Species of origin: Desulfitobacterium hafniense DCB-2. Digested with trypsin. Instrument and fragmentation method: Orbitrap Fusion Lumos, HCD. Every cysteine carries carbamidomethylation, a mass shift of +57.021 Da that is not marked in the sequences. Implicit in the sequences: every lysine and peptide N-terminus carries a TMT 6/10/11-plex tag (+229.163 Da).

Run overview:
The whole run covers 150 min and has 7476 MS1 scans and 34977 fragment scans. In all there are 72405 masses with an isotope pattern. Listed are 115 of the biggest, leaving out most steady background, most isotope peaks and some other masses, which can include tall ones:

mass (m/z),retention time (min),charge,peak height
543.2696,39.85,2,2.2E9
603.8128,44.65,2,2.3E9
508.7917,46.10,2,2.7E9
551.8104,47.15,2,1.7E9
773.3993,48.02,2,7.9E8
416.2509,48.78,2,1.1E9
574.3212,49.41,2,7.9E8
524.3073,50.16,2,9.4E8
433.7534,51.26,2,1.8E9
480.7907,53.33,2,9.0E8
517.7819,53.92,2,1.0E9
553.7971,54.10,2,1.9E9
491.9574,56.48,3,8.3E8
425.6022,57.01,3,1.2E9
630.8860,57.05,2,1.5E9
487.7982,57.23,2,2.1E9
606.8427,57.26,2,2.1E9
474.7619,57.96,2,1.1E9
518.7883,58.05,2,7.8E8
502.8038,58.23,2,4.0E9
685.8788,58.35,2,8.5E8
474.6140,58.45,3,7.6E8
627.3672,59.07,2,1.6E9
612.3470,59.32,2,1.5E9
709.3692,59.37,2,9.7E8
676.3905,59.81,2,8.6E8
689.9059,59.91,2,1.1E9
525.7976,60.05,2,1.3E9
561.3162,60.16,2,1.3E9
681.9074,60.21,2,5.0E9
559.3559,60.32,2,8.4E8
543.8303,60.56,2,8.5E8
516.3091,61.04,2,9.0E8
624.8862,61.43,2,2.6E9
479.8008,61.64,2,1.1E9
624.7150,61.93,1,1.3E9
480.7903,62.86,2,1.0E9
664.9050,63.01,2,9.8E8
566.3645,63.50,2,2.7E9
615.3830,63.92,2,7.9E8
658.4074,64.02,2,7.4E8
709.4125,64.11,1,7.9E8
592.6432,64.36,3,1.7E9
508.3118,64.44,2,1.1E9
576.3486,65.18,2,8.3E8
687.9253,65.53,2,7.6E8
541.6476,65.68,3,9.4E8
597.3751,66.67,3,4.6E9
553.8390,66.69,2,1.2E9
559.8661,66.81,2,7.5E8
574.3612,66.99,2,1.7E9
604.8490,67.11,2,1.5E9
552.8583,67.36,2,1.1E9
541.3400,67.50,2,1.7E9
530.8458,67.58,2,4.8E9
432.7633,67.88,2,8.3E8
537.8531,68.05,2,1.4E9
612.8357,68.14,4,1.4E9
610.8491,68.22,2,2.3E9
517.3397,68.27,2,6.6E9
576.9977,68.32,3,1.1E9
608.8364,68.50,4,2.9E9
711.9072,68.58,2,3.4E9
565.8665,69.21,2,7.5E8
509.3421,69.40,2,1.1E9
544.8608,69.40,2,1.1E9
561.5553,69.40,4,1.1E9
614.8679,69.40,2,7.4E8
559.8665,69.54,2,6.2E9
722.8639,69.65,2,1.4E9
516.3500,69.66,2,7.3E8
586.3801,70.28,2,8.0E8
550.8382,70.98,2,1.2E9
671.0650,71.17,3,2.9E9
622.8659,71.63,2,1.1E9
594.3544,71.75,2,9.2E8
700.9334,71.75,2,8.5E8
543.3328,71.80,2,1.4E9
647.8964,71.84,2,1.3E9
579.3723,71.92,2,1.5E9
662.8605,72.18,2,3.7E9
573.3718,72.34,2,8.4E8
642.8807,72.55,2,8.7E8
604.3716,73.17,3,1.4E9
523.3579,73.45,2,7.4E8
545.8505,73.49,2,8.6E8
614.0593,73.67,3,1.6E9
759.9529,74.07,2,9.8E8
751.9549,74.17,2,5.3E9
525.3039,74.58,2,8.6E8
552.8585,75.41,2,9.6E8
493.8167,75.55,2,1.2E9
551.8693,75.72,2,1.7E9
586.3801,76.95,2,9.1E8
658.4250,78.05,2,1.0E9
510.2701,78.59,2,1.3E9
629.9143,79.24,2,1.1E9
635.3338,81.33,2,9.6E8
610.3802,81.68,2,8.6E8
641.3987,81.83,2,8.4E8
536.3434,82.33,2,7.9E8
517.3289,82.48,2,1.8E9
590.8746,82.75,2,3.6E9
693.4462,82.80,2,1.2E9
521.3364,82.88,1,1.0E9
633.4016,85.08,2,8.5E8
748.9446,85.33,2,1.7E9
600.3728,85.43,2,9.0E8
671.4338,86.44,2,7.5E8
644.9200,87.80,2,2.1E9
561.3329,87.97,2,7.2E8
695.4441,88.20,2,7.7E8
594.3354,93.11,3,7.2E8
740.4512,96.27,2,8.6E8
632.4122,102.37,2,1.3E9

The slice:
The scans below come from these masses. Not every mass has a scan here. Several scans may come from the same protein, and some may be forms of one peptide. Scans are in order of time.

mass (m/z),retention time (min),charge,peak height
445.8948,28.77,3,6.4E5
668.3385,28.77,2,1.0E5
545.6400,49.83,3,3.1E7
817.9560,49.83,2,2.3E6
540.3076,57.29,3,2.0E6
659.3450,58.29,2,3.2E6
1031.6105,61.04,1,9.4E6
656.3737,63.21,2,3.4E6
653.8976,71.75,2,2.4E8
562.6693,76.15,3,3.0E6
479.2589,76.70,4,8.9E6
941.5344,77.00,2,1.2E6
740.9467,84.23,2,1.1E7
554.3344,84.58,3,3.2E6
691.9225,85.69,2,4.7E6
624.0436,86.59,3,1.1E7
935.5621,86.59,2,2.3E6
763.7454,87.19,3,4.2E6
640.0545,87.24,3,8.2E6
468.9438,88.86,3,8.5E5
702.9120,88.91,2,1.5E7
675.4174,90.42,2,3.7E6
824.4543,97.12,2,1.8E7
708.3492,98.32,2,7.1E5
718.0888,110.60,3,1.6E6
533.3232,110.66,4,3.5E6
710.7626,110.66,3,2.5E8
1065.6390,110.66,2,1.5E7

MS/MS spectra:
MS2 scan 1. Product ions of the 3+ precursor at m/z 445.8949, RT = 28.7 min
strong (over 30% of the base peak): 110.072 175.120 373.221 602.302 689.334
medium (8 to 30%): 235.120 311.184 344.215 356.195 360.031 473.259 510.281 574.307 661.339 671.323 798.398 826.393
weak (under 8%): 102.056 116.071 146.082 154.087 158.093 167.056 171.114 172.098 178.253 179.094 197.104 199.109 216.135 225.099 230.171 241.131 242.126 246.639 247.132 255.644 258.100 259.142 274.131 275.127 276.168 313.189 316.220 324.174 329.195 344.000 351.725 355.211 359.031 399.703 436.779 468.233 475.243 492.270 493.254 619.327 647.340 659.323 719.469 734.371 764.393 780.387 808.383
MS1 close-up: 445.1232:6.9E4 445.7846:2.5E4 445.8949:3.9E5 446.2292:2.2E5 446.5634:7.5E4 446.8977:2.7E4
Explained peaks: immonium E (102.056), immonium H (110.072), y1-NH3 (158.093), internal PT-CO (171.114), y1 (175.120), internal SH-CO (197.104), internal PT (199.109), internal SH (225.099), intact tag (230.171), internal HP (235.120), y4-H2O 2+ (246.639), y4-NH3 2+ (247.132), y4 2+ (255.644), y2-NH3 (259.142), internal HH (275.127), y2 (276.168), a1 (316.220), y5 2+ (324.174), b1 (344.215), y3-H2O (355.211), y3-NH3 (356.195), y3 (373.221), b2 (473.259), y4-H2O (492.270), y4-NH3 (493.254), y4 (510.281), a3 (574.307), b3 (602.302), y5 (647.340), a4 (661.339), b4-H2O (671.323), b4 (689.334), y6 (734.371), a5 (798.398), b5-H2O (808.383), b5 (826.393)
Match: NEESHHPTR (firm)
Source protein: Polar amino acid ABC transporter, inner membrane subunit (Dhaf_3795, B8FRQ1)

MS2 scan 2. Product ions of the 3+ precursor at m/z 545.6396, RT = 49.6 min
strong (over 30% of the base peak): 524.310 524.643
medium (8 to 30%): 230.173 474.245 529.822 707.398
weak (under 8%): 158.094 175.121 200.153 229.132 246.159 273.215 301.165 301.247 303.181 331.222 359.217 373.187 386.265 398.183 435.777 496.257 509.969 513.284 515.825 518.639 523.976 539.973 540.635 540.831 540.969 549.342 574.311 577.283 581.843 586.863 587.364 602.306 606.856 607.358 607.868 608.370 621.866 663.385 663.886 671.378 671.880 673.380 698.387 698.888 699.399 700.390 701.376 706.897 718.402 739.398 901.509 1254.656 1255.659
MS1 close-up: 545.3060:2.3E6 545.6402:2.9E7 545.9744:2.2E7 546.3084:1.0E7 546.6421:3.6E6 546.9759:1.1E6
Explained peaks: y1-NH3 (158.094), y1 (175.121), y2-NH3 (229.132), intact tag (230.173), y2 (246.159), a1 (331.222), b1 (359.217), b2 (474.245), y5-CH4SO (513.284), precursor-CH4SO 3+ (524.310), b5 2+ (529.822), a3 (574.311), y5 (577.283), b3 (602.306), b7 2+ (621.866), a4 (673.380), b4 (701.376)
Match: EDQVKPSM[+15.9949]AR (firm)
Source protein: Aspartyl/glutamyl-tRNA(Asn/Gln) amidotransferase subunit C (gatC, B8FP45)

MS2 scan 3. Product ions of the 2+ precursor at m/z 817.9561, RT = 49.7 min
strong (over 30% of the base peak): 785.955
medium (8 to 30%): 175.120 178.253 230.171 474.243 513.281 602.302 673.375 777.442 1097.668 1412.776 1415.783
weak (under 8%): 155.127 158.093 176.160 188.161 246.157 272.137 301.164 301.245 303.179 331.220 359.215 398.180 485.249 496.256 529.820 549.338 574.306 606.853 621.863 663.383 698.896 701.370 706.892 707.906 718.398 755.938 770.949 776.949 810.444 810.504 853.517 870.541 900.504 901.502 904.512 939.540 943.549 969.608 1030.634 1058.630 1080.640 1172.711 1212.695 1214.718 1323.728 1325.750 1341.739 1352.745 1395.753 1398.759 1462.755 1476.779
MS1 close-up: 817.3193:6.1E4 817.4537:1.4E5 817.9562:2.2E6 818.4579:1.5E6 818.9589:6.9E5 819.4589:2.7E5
The same neutral mass as scan 2, at another charge and at about the same time. The peaks in common include scan 2's b1, b2, b3, b4, b5 2+, b7 2+, y1 and y2.
Explained peaks: y1-NH3 (158.093), y1 (175.120), intact tag (230.171), y2 (246.157), a1 (331.220), b1 (359.215), b2 (474.243), y5-CH4SO (513.281), b5 2+ (529.820), a3 (574.306), b3 (602.302), b7 2+ (621.863), a4 (673.375), b4 (701.370), precursor-CH4SO 2+ (785.955), y6-CH4SO (870.541), y7-CH4SO (969.608), a5 (1030.634), b5 (1058.630), y8-CH4SO (1097.668), y9-CH4SO (1212.695), b8-CH4SO (1325.750)
Match: EDQVKPSM[+15.9949]AR (firm)
Source protein: Aspartyl/glutamyl-tRNA(Asn/Gln) amidotransferase subunit C (gatC, B8FP45)

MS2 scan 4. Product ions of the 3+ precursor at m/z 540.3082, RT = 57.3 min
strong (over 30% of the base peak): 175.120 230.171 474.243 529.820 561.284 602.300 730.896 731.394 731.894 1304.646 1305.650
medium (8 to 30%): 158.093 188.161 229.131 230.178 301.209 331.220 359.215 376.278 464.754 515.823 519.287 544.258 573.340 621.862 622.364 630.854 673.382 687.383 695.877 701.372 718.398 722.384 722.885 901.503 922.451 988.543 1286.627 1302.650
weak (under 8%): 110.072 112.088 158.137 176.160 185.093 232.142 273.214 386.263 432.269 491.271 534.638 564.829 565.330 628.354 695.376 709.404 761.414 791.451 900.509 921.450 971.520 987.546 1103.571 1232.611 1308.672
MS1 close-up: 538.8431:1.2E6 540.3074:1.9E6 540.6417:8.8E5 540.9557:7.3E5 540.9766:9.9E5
Against scan 2, the neutral mass is about 15.99 Da lighter. Shared peaks include that scan's b1, b2, b3, b4, b5 2+, b7 2+ and y1. Shifted by that mass: that scan's y5 to 561.284.
Explained peaks: immonium R-NH3 (112.088), y1-NH3 (158.093), y1 (175.120), y2-NH3 (229.131), intact tag (230.171), a1 (331.220), b1 (359.215), b2 (474.243), b5 2+ (529.820), precursor-NH3 3+ (534.638), y5-NH3 (544.258), y5 (561.284), y8-NH3 2+ (564.829), y8-NH3 2+ 13C (565.330), y8 2+ (573.340), b3 (602.300), b7 2+ (621.862), b7 2+ 13C (622.364), y9 2+ (630.854), b8 2+ (687.383), b4 (701.372)
Match: EDQVKPSMAR (firm)
Source protein: Aspartyl/glutamyl-tRNA(Asn/Gln) amidotransferase subunit C (gatC, B8FP45)

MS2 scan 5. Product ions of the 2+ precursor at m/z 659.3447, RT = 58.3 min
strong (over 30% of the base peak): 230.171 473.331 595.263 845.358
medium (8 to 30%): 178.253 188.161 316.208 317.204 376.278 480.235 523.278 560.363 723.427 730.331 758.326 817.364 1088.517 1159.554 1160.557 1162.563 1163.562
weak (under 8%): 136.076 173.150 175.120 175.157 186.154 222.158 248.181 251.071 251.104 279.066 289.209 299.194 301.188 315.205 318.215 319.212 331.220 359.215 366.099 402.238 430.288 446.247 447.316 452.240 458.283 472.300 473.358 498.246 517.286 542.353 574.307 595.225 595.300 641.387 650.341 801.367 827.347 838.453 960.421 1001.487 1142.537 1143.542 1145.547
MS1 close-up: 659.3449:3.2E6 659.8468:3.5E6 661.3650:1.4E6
Explained peaks: immonium Y (136.076), intact tag (230.171), internal M[+31.9898]D-CO (251.071), internal YS (251.104), internal M[+31.9898]D (279.066), a1 (289.209), b1 (317.204), y1 (376.278), a2 (452.240), y2 (473.331), b2 (480.235), y3-H2O (542.353), y3 (560.363), b3 (595.263), precursor-H2O 2+ (650.341), y4 (723.427), a4 (730.331), b4 (758.326), a5 (817.364), b5-H2O (827.347), y5 (838.453), b5 (845.358), y6 (1001.487)
Match: SM[+31.9898]DYSPK (good)
Source protein: Extracellular ligand-binding receptor (Dhaf_4926, B8G0I4)

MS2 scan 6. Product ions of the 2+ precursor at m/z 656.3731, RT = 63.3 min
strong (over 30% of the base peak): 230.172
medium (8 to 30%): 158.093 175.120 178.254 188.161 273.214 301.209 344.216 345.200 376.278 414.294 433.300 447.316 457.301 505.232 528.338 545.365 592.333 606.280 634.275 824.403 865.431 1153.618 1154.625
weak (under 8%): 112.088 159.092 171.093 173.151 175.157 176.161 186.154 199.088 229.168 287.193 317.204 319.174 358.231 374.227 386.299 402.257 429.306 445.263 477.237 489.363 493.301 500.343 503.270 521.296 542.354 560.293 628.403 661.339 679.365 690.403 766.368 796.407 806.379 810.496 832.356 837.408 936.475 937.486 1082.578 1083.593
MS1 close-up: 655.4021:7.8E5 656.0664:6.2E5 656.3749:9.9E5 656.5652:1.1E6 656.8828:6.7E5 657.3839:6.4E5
Explained peaks: intact tag (230.172), b1 (287.193), b2 (374.227), y1 (376.278), y2-H2O (429.306), y2 (447.316), a3 (493.301), b3 (521.296), b5 (679.365), y5 (690.403), b7 (865.431), b8 (936.475)
Match: GSFTGADAK (good)
Source protein: PAS modulated sigma54 specific transcriptional regulator, Fis family (Dhaf_0604, B8FV24)
Looks chimeric with: SGEGTYIK [z=2] - y2 (489.363), b3 (503.270), b4 (560.293), b5 (661.339), y5 (810.496), b6 (824.403), b7 (937.486)

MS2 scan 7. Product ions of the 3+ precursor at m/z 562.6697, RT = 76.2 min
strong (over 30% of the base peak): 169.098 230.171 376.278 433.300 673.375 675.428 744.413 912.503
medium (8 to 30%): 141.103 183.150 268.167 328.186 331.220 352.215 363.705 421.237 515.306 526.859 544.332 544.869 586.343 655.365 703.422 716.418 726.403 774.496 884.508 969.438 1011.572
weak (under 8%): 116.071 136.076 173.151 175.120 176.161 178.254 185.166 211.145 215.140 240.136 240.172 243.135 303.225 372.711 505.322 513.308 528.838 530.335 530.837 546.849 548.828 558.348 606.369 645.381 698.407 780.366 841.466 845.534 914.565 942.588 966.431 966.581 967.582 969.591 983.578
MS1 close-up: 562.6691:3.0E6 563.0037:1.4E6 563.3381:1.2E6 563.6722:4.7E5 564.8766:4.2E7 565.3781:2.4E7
Explained peaks: internal AP-CO (141.103), internal AP (169.098), internal IE-CO (215.140), intact tag (230.171), internal APA (240.136), internal IE (243.135), internal PAV (268.167), a1 (303.225), b1 (331.220), y1 (376.278), y2 (433.300), b3 (515.306), y3-H2O (544.332), a4 (558.348), b4 (586.343), a5 (645.381), b5-H2O (655.365), b5 (673.375), y4 (675.428), a6 (716.418), b6-H2O (726.403), b6 (744.413), y5 (774.496), b7 (841.466), y6 (845.534), a8 (884.508), b8 (912.503), y7 (942.588), a9 (983.578), b9 (1011.572)
Match: TPSASAPAVIEGK (firm)
Source protein: Extracellular ligand-binding receptor (Dhaf_4926, B8G0I4)

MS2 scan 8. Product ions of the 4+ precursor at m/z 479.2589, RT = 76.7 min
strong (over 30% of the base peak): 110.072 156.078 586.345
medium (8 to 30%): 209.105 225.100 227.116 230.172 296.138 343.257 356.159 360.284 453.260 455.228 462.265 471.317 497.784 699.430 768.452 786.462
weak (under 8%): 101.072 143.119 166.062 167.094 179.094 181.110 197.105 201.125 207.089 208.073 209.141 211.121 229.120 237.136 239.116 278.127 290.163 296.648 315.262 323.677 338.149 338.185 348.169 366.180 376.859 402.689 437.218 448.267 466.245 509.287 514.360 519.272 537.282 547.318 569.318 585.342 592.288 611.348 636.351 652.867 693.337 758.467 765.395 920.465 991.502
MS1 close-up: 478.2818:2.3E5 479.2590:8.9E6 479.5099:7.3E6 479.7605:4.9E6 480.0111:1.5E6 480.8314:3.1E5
Explained peaks: immonium Q (101.072), immonium H (110.072), y1 (156.078), internal SH-CO (197.105), internal IS (201.125), internal SH-H2O (207.089), y2-H2O (209.105), internal HV-CO (209.141), internal TH-CO (211.121), internal SH (225.100), y2 (227.116), internal DI (229.120), intact tag (230.172), internal HV (237.136), internal TH (239.116), internal SHA-H2O (278.127), internal SHA (296.138), y5 2+ (296.648), a1 (315.262), y3-H2O (338.149), internal ISH (338.185), b1 (343.257), internal HVE-H2O (348.169), y3 (356.159), internal HVE (366.180), y10 3+ (376.859), y7-NH3 2+ (402.689), y4-H2O (437.218), b6-H2O 2+ (453.260), y4 (455.228), b6 2+ (462.265), internal VQTH (466.245), b2 (471.317), b7 2+ (497.784), b8 2+ (547.318), b3-NH3 (569.318), b3 (586.345), y5 (592.288), b9 2+ (611.348), b10-H2O 2+ (652.867), y6 (693.337), b4 (699.430), a5 (758.467), b5-H2O (768.452), b5 (786.462), y8 (920.465), y9 (991.502)
Match: LQDISHAVQTHVEAH (firm)
Source protein: Methionine aminopeptidase (map, B8G1Y8)

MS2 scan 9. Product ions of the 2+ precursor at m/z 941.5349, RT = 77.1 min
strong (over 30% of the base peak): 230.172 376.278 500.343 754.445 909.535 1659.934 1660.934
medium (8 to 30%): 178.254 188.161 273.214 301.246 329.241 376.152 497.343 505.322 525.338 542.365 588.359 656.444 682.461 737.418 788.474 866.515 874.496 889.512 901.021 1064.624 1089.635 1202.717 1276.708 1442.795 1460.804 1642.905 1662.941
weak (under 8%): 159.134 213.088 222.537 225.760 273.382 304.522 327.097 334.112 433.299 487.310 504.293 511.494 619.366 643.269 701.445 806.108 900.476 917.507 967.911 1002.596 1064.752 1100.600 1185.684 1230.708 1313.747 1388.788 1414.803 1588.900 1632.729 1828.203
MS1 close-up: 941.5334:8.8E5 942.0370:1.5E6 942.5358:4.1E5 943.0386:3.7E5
Explained peaks: intact tag (230.172), a1 (301.246), b1 (329.241), internal PDY (376.152), y1 (376.278), y2-H2O (487.310), y2 (505.322), b3-NH3 (525.338), b3 (542.365), y3-CH4SO (588.359), y4-CH4SO (701.445), b5-NH3 (737.418), b5 (754.445), y5-CH4SO (788.474), a6 (889.512), b6-NH3 (900.476), precursor-CH4SO 2+ (909.535), b6 (917.507), y7-CH4SO (1064.624), b8-NH3 (1100.600), a9 (1202.717), b9 (1230.708), y9-CH4SO (1276.708), b10-CH4SO (1313.747), b11-CH4SO (1442.795)
Match: VGRPDYISLM[+15.9949]EK (firm)
Source protein: Trk system potassium uptake protein TrkA (Dhaf_2907, B8FYK7)

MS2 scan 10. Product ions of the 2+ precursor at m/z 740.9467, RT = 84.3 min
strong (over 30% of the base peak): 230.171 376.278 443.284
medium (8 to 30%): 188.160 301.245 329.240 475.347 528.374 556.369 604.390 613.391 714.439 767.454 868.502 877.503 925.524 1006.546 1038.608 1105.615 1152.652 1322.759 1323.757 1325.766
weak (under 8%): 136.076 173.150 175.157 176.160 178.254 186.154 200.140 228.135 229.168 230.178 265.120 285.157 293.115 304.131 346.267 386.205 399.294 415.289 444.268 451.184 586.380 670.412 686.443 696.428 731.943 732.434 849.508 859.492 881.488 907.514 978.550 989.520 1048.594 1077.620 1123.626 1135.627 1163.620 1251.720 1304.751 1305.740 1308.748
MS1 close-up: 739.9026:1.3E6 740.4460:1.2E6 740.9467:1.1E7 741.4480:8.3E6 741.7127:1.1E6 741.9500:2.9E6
Explained peaks: immonium Y (136.076), internal NL-CO (200.140), internal NL (228.135), intact tag (230.171), internal TY (265.120), internal NLG (285.157), internal YE (293.115), a1 (301.245), b1 (329.240), y1 (376.278), internal NLGT (386.205), a2 (415.289), b2 (443.284), internal GTYE (451.184), y2 (475.347), a3 (528.374), b3 (556.369), y3-H2O (586.380), y3 (604.390), b4 (613.391), a5 (686.443), b5-H2O (696.428), b5 (714.439), precursor-H2O 2+ (731.943), precursor-NH3 2+ (732.434), y4 (767.454), a6 (849.508), b6-H2O (859.492), y5 (868.502), b6 (877.503), y6-H2O (907.514), y6 (925.524), a7 (978.550), b7-NH3 (989.520), b7 (1006.546), y7 (1038.608), a8 (1077.620), b8 (1105.615), y8-NH3 (1135.627), y8 (1152.652)
Match: VNLGTYEVK (firm)
Source protein: Methionine aminopeptidase (map, B8G1Y8)

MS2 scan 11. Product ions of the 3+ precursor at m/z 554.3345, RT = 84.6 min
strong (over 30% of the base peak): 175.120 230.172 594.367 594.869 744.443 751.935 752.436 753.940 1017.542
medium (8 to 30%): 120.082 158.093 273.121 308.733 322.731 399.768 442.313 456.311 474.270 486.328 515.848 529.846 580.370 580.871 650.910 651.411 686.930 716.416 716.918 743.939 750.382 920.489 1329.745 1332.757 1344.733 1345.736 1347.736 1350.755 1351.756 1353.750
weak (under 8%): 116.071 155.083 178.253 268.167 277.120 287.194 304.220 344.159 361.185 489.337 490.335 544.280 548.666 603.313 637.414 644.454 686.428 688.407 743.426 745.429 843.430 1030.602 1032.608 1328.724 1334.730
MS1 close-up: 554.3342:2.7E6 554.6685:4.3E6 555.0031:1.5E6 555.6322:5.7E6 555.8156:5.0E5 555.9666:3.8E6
Explained peaks: immonium F (120.082), y1-NH3 (158.093), y1 (175.120), intact tag (230.172), internal PGL (268.167), y2-NH3 (273.121), b1 (287.194), b2 2+ (322.731), y3-NH3 (344.159), y3 (361.185), b4 2+ (399.768), b5 2+ (456.311), y4 (474.270), b6 2+ (529.846), internal PGLFE (544.280), b7 2+ (594.367), b7 2+ 13C (594.869), y5 (603.313), b2 (644.454), b8 2+ (650.910), b8 2+ 13C (651.411), b9 2+ (686.428), b10 2+ (743.939), y6 (750.382), y8 (920.489), y9 (1017.542)
Match: GKPGLFELADR (firm)
Source protein: PAS modulated sigma54 specific transcriptional regulator, Fis family (Dhaf_0604, B8FV24)

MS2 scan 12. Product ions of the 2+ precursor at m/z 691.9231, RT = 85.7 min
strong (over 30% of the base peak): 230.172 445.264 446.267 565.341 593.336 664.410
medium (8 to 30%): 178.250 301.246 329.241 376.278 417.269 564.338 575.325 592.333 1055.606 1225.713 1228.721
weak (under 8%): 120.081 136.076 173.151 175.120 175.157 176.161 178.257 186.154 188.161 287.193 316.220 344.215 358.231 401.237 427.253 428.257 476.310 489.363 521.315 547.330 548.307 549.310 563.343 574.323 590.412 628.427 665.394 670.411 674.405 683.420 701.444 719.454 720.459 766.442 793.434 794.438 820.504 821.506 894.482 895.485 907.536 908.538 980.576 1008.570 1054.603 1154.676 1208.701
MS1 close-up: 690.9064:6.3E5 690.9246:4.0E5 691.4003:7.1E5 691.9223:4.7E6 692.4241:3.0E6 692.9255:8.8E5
Explained peaks: immonium F (120.081), intact tag (230.172), a1 (301.246), b1 (329.241), y1 (376.278), y6-H2O 2+ (445.264), b2 (476.310), y2 (489.363), b3 (563.343), y3 (590.412), y4-H2O (701.444), y4 (719.454), b5 (793.434), y5 (820.504), b6 (894.482), y6 (907.536), y7 (1054.603)
Match: VFSTETLK (firm)
Source protein: PAS modulated sigma54 specific transcriptional regulator, Fis family (Dhaf_0604, B8FV24)

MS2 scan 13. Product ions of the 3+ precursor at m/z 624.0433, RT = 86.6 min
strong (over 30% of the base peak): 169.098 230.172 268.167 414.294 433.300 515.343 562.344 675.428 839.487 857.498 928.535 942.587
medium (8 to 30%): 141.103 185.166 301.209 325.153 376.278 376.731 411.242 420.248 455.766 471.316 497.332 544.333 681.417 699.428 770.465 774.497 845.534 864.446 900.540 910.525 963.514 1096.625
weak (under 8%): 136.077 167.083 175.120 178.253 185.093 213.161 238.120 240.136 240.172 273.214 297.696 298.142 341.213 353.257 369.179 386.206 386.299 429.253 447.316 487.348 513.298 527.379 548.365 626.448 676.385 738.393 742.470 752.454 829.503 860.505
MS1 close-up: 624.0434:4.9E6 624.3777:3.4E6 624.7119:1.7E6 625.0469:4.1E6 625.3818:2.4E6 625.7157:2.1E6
Against scan 7, the neutral mass is about 184.12 Da heavier. Recurring here: scan 7's y1, y2, y4, y5, y6 and y7. Moved by the same mass: scan 7's b1 to 515.343 (b3 here), b3 to 699.428 (b5 here), b4 to 770.465 (b6 here), b5 to 857.498 (b7 here), b6 to 928.535 (b8 here).
Explained peaks: internal AP-CO (141.103), internal PS-H2O (167.083), internal AP (169.098), internal PS (185.093), internal VI-CO (185.166), internal VI (213.161), intact tag (230.172), internal APA (240.136), internal PAV (268.167), a1 (273.214), b1 (301.209), y1 (376.278), a2 (386.299), b2 (414.294), y2 (433.300), a3 (487.348), b3-H2O (497.332), b3 (515.343), y3-H2O (544.333), y3 (562.344), y4 (675.428), b5-H2O (681.417), b5 (699.428), a6 (742.470), b6-H2O (752.454), b6 (770.465), y5 (774.497), a7 (829.503), b7-H2O (839.487), y6 (845.534), b7 (857.498), a8 (900.540), b8-H2O (910.525), b8 (928.535), y7 (942.587), b10 (1096.625)
Match: ALTPSASAPAVIEGK (firm)
Source protein: Extracellular ligand-binding receptor (Dhaf_4926, B8G0I4)

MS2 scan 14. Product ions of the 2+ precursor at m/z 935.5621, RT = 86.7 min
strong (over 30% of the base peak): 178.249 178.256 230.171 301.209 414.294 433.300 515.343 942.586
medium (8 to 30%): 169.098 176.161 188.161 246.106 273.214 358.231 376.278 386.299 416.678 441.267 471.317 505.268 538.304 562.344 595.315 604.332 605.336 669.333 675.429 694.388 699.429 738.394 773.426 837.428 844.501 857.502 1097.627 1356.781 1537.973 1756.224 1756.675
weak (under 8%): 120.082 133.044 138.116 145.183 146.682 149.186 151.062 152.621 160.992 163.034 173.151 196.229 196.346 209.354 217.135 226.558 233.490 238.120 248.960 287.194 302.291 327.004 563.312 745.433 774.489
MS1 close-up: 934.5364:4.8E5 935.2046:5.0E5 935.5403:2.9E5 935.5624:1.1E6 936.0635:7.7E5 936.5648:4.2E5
The same neutral mass as scan 13, at another charge and at about the same time. Recurring here: scan 13's b3, b5, b7, y1, y2, y3, y4 and y7.
Explained peaks: intact tag (230.171), a1 (273.214), b1 (301.209), y1 (376.278), a2 (386.299), b2 (414.294), y2 (433.300), b3 (515.343), y3 (562.344), y4 (675.429), b5 (699.429), b7 (857.502), y7 (942.586)
Match: ALTPSASAPAVIEGK (firm)
Source protein: Extracellular ligand-binding receptor (Dhaf_4926, B8G0I4)

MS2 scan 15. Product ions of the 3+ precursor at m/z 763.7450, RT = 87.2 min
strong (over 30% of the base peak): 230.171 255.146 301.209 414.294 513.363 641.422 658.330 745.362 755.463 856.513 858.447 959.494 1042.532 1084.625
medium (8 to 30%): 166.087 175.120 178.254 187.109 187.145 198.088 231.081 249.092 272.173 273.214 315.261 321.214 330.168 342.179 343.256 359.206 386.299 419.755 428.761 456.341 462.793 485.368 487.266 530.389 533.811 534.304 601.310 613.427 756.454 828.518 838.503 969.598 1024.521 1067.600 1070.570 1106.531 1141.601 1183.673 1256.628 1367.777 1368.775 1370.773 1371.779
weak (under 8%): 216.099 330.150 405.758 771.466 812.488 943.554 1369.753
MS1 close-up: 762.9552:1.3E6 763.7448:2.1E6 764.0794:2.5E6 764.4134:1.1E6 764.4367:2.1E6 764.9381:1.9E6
Explained peaks: y1 (175.120), internal NT-H2O (198.088), internal NT (216.099), intact tag (230.171), internal M[+15.9949]T-H2O (231.081), internal M[+15.9949]T (249.092), y2-NH3 (255.146), y2 (272.173), a1 (273.214), b1 (301.209), internal TLD (330.168), y3-NH3 (342.179), y3 (359.206), a2 (386.299), b2 (414.294), a3 (485.368), y5 (487.266), b3 (513.363), y6 (601.310), a4 (613.427), b4 (641.422), y7 (658.330), y8 (745.362), b5 (755.463), a6 (828.518), b6-H2O (838.503), b6 (856.513), y9 (858.447), y10 (959.494), b7 (969.598), y11-CH4SO (1042.532), b8-NH3 (1067.600), b8 (1084.625), y11 (1106.531), y12-CH4SO (1141.601), y13-CH4SO (1256.628), b11-CH4SO (1367.777), b11-CH4SO 13C (1368.775)
Match: AIVQNTLDVM[+15.9949]TISGNGASPR (firm)
Source protein: Trk system potassium uptake protein TrkA (Dhaf_2907, B8FYK7)

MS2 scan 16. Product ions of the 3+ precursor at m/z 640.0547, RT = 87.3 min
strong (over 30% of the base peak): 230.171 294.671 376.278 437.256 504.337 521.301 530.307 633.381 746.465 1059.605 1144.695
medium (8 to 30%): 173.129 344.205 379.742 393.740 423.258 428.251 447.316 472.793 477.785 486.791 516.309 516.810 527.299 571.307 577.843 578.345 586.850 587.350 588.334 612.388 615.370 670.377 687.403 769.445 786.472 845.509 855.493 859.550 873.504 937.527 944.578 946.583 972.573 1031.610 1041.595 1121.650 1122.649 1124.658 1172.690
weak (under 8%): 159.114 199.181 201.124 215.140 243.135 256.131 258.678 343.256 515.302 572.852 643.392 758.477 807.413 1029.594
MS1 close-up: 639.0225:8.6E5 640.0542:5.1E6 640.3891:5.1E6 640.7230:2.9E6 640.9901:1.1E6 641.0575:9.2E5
Explained peaks: internal SL-CO (173.129), internal SL (201.124), internal LE-CO (215.140), intact tag (230.171), internal LE (243.135), b3 2+ (294.671), b4 2+ (344.205), y1 (376.278), b5 2+ (393.740), b6-H2O 2+ (428.251), b6 2+ (437.256), y2 (447.316), b7-H2O 2+ (477.785), b7 2+ (486.791), y3 (504.337), b8-H2O 2+ (521.301), b8 2+ (530.307), b3-NH3 (571.307), b9-H2O 2+ (577.843), b9-H2O 2+ 13C (578.345), b9 2+ (586.850), b9 2+ 13C (587.350), b3 (588.334), y4-H2O (615.370), y4 (633.381), b10 2+ (643.392), b4-NH3 (670.377), b4 (687.403), y5 (746.465), a5 (758.477), b5-NH3 (769.445), b5 (786.472), a6 (845.509), b6-H2O (855.493), y6 (859.550), b6 (873.504), a7 (944.578), y7 (946.583), b7 (972.573), a8 (1031.610), b8-H2O (1041.595), b8 (1059.605), a9 (1144.695), b9 (1172.690)
Match: RSDVVSVSLLEGAK (firm)
Source protein: Trk system potassium uptake protein TrkA (Dhaf_2907, B8FYK7)

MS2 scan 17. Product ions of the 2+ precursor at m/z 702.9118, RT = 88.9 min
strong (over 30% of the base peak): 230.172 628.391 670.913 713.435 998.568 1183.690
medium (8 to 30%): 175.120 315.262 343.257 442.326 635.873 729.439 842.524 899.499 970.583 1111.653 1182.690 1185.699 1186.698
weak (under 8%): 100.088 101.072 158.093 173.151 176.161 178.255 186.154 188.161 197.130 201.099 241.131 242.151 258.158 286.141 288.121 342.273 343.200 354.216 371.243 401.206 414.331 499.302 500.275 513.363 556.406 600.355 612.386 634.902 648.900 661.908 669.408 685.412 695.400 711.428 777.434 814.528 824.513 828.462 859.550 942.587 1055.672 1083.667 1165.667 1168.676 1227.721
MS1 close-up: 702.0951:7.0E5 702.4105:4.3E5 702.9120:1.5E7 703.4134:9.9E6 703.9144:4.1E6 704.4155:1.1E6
Explained peaks: immonium Q (101.072), y1-NH3 (158.093), y1 (175.120), intact tag (230.172), y2-CH4SO (258.158), internal VAD (286.141), internal ADT (288.121), a1 (315.262), internal TLQ (343.200), b1 (343.257), y3-CH4SO (371.243), internal ADTL (401.206), a2 (414.331), b2 (442.326), y4-CH4SO (499.302), b3 (513.363), y5-CH4SO (612.386), b4 (628.391), precursor-CH4SO 2+ (670.913), b5-H2O (711.428), y6-CH4SO (713.435), b5 (729.439), y6 (777.434), a6 (814.528), b6-H2O (824.513), y7-CH4SO (828.462), b6 (842.524), y8-CH4SO (899.499), a7 (942.587), b7 (970.583), y9-CH4SO (998.568), a8 (1055.672), b8 (1083.667)
Match: IVADTLQLM[+15.9949]R (firm)
Source protein: Methionine aminopeptidase (map, B8G1Y8)

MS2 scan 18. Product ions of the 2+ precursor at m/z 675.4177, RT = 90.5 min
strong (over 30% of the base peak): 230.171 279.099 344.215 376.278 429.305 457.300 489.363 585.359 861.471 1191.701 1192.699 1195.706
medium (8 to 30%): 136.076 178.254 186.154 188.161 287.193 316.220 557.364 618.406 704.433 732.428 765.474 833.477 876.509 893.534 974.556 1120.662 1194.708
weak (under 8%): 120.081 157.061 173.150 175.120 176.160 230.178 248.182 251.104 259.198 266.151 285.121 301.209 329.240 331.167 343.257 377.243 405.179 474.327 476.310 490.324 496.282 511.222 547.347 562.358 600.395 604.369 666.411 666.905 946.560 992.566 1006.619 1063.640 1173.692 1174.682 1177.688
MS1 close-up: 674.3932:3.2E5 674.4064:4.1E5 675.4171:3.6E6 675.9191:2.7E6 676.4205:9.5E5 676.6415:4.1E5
Explained peaks: immonium F (120.081), intact tag (230.171), a1 (259.198), b1 (287.193), a2 (316.220), b2 (344.215), y1 (376.278), internal QFE (405.179), a3 (429.305), b3 (457.300), y2 (489.363), a4 (557.364), b4 (585.359), y3-H2O (600.395), y3 (618.406), precursor-H2O 2+ (666.411), precursor-NH3 2+ (666.905), a5 (704.433), b5 (732.428), y4 (765.474), a6 (833.477), b6 (861.471), y5-NH3 (876.509), y5 (893.534), a7 (946.560), b7 (974.556), y6 (1006.619), y7 (1063.640)
Match: GGIQFELK (firm)
Source protein: Extracellular ligand-binding receptor (Dhaf_4926, B8G0I4)

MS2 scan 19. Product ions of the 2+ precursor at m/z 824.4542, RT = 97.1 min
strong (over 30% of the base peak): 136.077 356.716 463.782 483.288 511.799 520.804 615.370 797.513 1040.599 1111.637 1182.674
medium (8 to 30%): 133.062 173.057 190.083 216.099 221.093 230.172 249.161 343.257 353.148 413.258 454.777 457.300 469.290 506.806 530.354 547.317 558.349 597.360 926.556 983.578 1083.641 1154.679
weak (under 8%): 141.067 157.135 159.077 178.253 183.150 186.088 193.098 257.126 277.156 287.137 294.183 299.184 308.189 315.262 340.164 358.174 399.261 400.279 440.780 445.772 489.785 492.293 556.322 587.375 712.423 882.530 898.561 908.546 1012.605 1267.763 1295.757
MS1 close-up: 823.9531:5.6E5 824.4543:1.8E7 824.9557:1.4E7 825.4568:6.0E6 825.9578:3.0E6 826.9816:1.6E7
Explained peaks: y1 (133.062), immonium Y (136.077), internal GT-H2O (141.067), internal GT (159.077), y2-NH3 (173.057), internal GGA (186.088), y2 (190.083), internal YG-CO (193.098), internal GGT (216.099), internal YG (221.093), intact tag (230.172), internal IY-CO (249.161), internal GGAA (257.126), internal IY (277.156), internal TGGA (287.137), a1 (315.262), b1 (343.257), y3 (353.148), b2 (400.279), b3 (457.300), a4 (530.354), b4 (558.349), a5 (587.375), b5-H2O (597.360), b5 (615.370), b6 (712.423), a8 (898.561), b8-H2O (908.546), b8 (926.556), b9 (983.578), a10 (1012.605), b10 (1040.599), a11 (1083.641), b11 (1111.637), a12 (1154.679), b12 (1182.674), a13 (1267.763), b13 (1295.757)
Match: IGGTGPLTGGAAIYGN (firm)
Source protein: Extracellular ligand-binding receptor (Dhaf_4926, B8G0I4)

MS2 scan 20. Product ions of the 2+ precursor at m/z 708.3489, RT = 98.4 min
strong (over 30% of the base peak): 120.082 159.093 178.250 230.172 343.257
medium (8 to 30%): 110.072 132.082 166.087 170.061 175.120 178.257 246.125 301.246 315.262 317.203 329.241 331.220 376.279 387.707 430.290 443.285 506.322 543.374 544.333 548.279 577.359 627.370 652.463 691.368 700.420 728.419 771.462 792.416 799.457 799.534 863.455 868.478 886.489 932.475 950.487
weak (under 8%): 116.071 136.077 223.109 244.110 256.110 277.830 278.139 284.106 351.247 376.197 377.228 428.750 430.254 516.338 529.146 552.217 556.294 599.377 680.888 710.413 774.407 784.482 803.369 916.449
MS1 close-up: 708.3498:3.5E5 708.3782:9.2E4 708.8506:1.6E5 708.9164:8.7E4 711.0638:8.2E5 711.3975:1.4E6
Explained peaks: immonium F (120.082), immonium W (159.093), y1 (166.087), y2 (223.109), intact tag (230.172), a1 (301.246), b1 (329.241), b2 (443.285), a3 (516.338), b3 (544.333), b4-CH4SO (627.370), b4 (691.368), b5-CH4SO (728.419), b5-H2O (774.407), b5 (792.416), b6-CH4SO (799.457), b6 (863.455), b7-CH4SO (886.489), b7-H2O (932.475), b7 (950.487)
Match: VNTM[+15.9949]TASWGGF (firm)
Source protein: Flavin reductase like domain-containing protein (Dhaf_2545, B8FV63)

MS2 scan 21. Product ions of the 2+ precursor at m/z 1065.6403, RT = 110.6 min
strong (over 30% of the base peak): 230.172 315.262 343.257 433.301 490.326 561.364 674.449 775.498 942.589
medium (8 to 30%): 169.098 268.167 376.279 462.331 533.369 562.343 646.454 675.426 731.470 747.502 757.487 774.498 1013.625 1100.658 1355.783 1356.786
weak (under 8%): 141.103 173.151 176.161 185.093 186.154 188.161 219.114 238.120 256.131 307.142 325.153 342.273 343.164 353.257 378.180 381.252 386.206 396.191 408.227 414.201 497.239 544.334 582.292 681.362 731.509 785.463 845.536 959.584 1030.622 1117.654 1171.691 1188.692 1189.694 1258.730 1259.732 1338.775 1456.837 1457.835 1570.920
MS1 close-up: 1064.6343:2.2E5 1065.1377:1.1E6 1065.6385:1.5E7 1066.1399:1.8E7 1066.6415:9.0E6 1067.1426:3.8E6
Compared with scan 14, this peptide measures about 260.16 Da heavier. Recurring here: that scan's y1, y2, y3, y4 and y7. Moved by the same mass: scan 14's b1 to 561.364 (b3 here), b2 to 674.449 (b4 here), b3 to 775.498 (b5 here), b5 to 959.584 (b7 here), b7 to 1117.654 (b9 here).
Explained peaks: internal AP-CO (141.103), internal AP (169.098), internal PS (185.093), internal FA (219.114), intact tag (230.172), internal PSA-H2O (238.120), internal PSA (256.131), internal PAV (268.167), a1 (315.262), internal PSAS (343.164), b1 (343.257), y1 (376.279), internal PAVI (381.252), internal PSASA (414.201), y2 (433.301), a2 (462.331), b2 (490.326), a3 (533.369), y3-H2O (544.334), b3 (561.364), y3 (562.343), a4 (646.454), b4 (674.449), y4 (675.426), a5 (747.502), b5-H2O (757.487), y5 (774.498), b5 (775.498), y14 2+ (785.463), y6 (845.536), y7 (942.589), b7 (959.584), y8 (1013.625), b8 (1030.622), y9 (1100.658), b9 (1117.654), y10 (1171.691), b10 (1188.692), y11 (1258.730), y11 13C (1259.732), b12-H2O (1338.775), y12 (1355.783), b12 (1356.786), y13 (1456.837), y13 13C (1457.835)
Match: IFALTPSASAPAVIEGK (firm)
Source protein: Extracellular ligand-binding receptor (Dhaf_4926, B8G0I4)

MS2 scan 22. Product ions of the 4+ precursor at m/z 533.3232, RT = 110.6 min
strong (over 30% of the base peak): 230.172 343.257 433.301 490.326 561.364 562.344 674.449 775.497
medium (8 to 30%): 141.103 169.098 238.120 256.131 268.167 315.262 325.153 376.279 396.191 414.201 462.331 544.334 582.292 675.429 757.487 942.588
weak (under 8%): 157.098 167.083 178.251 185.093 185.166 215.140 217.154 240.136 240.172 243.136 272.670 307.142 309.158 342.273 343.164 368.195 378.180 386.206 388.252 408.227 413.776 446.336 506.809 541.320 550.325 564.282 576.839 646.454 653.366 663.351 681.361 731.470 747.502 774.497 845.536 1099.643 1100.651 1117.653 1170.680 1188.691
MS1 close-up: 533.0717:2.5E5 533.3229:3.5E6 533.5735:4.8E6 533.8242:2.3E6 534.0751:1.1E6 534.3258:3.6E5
Same neutral mass as scan 21, at another charge and at about the same time. The peaks in common include scan 21's y1, y2, y3, y4, y5, y6, y7 and y9.
Explained peaks: internal AP-CO (141.103), internal PS-CO (157.098), internal PS-H2O (167.083), internal AP (169.098), internal PS (185.093), internal LT (215.140), y2 2+ (217.154), intact tag (230.172), internal PSA-H2O (238.120), internal APA (240.136), internal IE (243.136), internal PSA (256.131), internal PAV (268.167), y3-H2O 2+ (272.670), a1 (315.262), internal PSAS (343.164), b1 (343.257), y1 (376.279), internal PSASA (414.201), y2 (433.301), a2 (462.331), b2 (490.326), y3-H2O (544.334), b3 (561.364), y3 (562.344), a4 (646.454), b4 (674.449), y4 (675.429), a5 (747.502), b5-H2O (757.487), y5 (774.497), b5 (775.497), y6 (845.536), y7 (942.588), b9-H2O (1099.643), y9 (1100.651), b9 (1117.653), b10-H2O (1170.680), b10 (1188.691)
Match: IFALTPSASAPAVIEGK (firm)
Source protein: Extracellular ligand-binding receptor (Dhaf_4926, B8G0I4)

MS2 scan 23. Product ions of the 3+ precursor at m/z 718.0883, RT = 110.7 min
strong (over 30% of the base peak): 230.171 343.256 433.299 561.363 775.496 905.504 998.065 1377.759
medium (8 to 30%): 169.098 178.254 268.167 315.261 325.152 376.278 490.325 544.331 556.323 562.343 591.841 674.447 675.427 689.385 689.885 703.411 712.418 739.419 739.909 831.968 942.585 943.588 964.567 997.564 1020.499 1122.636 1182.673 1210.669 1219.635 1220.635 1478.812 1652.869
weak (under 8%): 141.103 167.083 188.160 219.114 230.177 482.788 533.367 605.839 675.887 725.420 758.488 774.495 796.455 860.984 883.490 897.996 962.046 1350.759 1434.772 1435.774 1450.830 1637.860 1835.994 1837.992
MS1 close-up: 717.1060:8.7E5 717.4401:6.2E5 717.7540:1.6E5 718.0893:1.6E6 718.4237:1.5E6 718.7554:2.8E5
Explained peaks: no assignments
Match: unknown

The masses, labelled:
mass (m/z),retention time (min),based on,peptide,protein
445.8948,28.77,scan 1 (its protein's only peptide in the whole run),NEESHHPTR,"Polar amino acid ABC transporter, inner membrane subunit (B8FRQ1) (rests on one peptide)"
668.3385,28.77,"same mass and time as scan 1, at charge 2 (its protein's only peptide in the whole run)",NEESHHPTR,"Polar amino acid ABC transporter, inner membrane subunit (B8FRQ1) (rests on one peptide)"
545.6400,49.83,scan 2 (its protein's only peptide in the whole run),EDQVKPSM[+15.9949]AR,gatC (rests on one peptide)
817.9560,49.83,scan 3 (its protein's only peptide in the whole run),EDQVKPSM[+15.9949]AR,gatC (rests on one peptide)
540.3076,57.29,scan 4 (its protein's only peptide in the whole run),EDQVKPSMAR,gatC (rests on one peptide)
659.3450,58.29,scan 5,SM[+31.9898]DYSPK,Extracellular ligand-binding receptor (B8G0I4)
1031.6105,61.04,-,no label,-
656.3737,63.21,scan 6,GSFTGADAK,"PAS modulated sigma54 specific transcriptional regulator, Fis family (B8FV24)"
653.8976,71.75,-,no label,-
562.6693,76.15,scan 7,TPSASAPAVIEGK,Extracellular ligand-binding receptor (B8G0I4)
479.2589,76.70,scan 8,LQDISHAVQTHVEAH,map
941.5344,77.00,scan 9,VGRPDYISLM[+15.9949]EK,Trk system potassium uptake protein TrkA (B8FYK7)
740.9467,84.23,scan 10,VNLGTYEVK,map
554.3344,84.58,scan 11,GKPGLFELADR,"PAS modulated sigma54 specific transcriptional regulator, Fis family (B8FV24)"
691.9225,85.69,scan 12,VFSTETLK,"PAS modulated sigma54 specific transcriptional regulator, Fis family (B8FV24)"
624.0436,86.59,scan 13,ALTPSASAPAVIEGK,Extracellular ligand-binding receptor (B8G0I4)
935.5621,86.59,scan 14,ALTPSASAPAVIEGK,Extracellular ligand-binding receptor (B8G0I4)
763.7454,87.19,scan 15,AIVQNTLDVM[+15.9949]TISGNGASPR,Trk system potassium uptake protein TrkA (B8FYK7)
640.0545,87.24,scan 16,RSDVVSVSLLEGAK,Trk system potassium uptake protein TrkA (B8FYK7)
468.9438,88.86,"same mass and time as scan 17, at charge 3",IVADTLQLM[+15.9949]R,map
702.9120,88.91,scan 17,IVADTLQLM[+15.9949]R,map
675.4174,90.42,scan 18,GGIQFELK,Extracellular ligand-binding receptor (B8G0I4)
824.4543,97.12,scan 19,IGGTGPLTGGAAIYGN,Extracellular ligand-binding receptor (B8G0I4)
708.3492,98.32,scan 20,VNTM[+15.9949]TASWGGF,Flavin reductase like domain-containing protein (B8FV63)
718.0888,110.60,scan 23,no label,-
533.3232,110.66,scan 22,IFALTPSASAPAVIEGK,Extracellular ligand-binding receptor (B8G0I4)
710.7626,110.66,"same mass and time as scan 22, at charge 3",IFALTPSASAPAVIEGK,Extracellular ligand-binding receptor (B8G0I4)
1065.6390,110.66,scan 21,IFALTPSASAPAVIEGK,Extracellular ligand-binding receptor (B8G0I4)

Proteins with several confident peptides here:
- Scans 5, 7, 13, 14, 18, 19, 21 and 22: 6 peptides of Extracellular ligand-binding receptor (Dhaf_4926, B8G0I4). These scans cover residues 49-64, 81-88, 135-151 and 257-263 of its 396 residues.
- Scans 6, 11 and 12: 3 peptides of PAS modulated sigma54 specific transcriptional regulator, Fis family (Dhaf_0604, B8FV24). These scans cover residues 229-248 and 353-360 of its 476 residues.
- Scans 8, 10 and 17: 3 peptides of Methionine aminopeptidase (map, B8G1Y8). These scans cover residues 19-28, 143-157 and 204-212 of its 248 residues.
- Scans 9, 15 and 16: 3 peptides of Trk system potassium uptake protein TrkA (Dhaf_2907, B8FYK7). These scans cover residues 37-56, 326-337 and 360-373 of its 450 residues.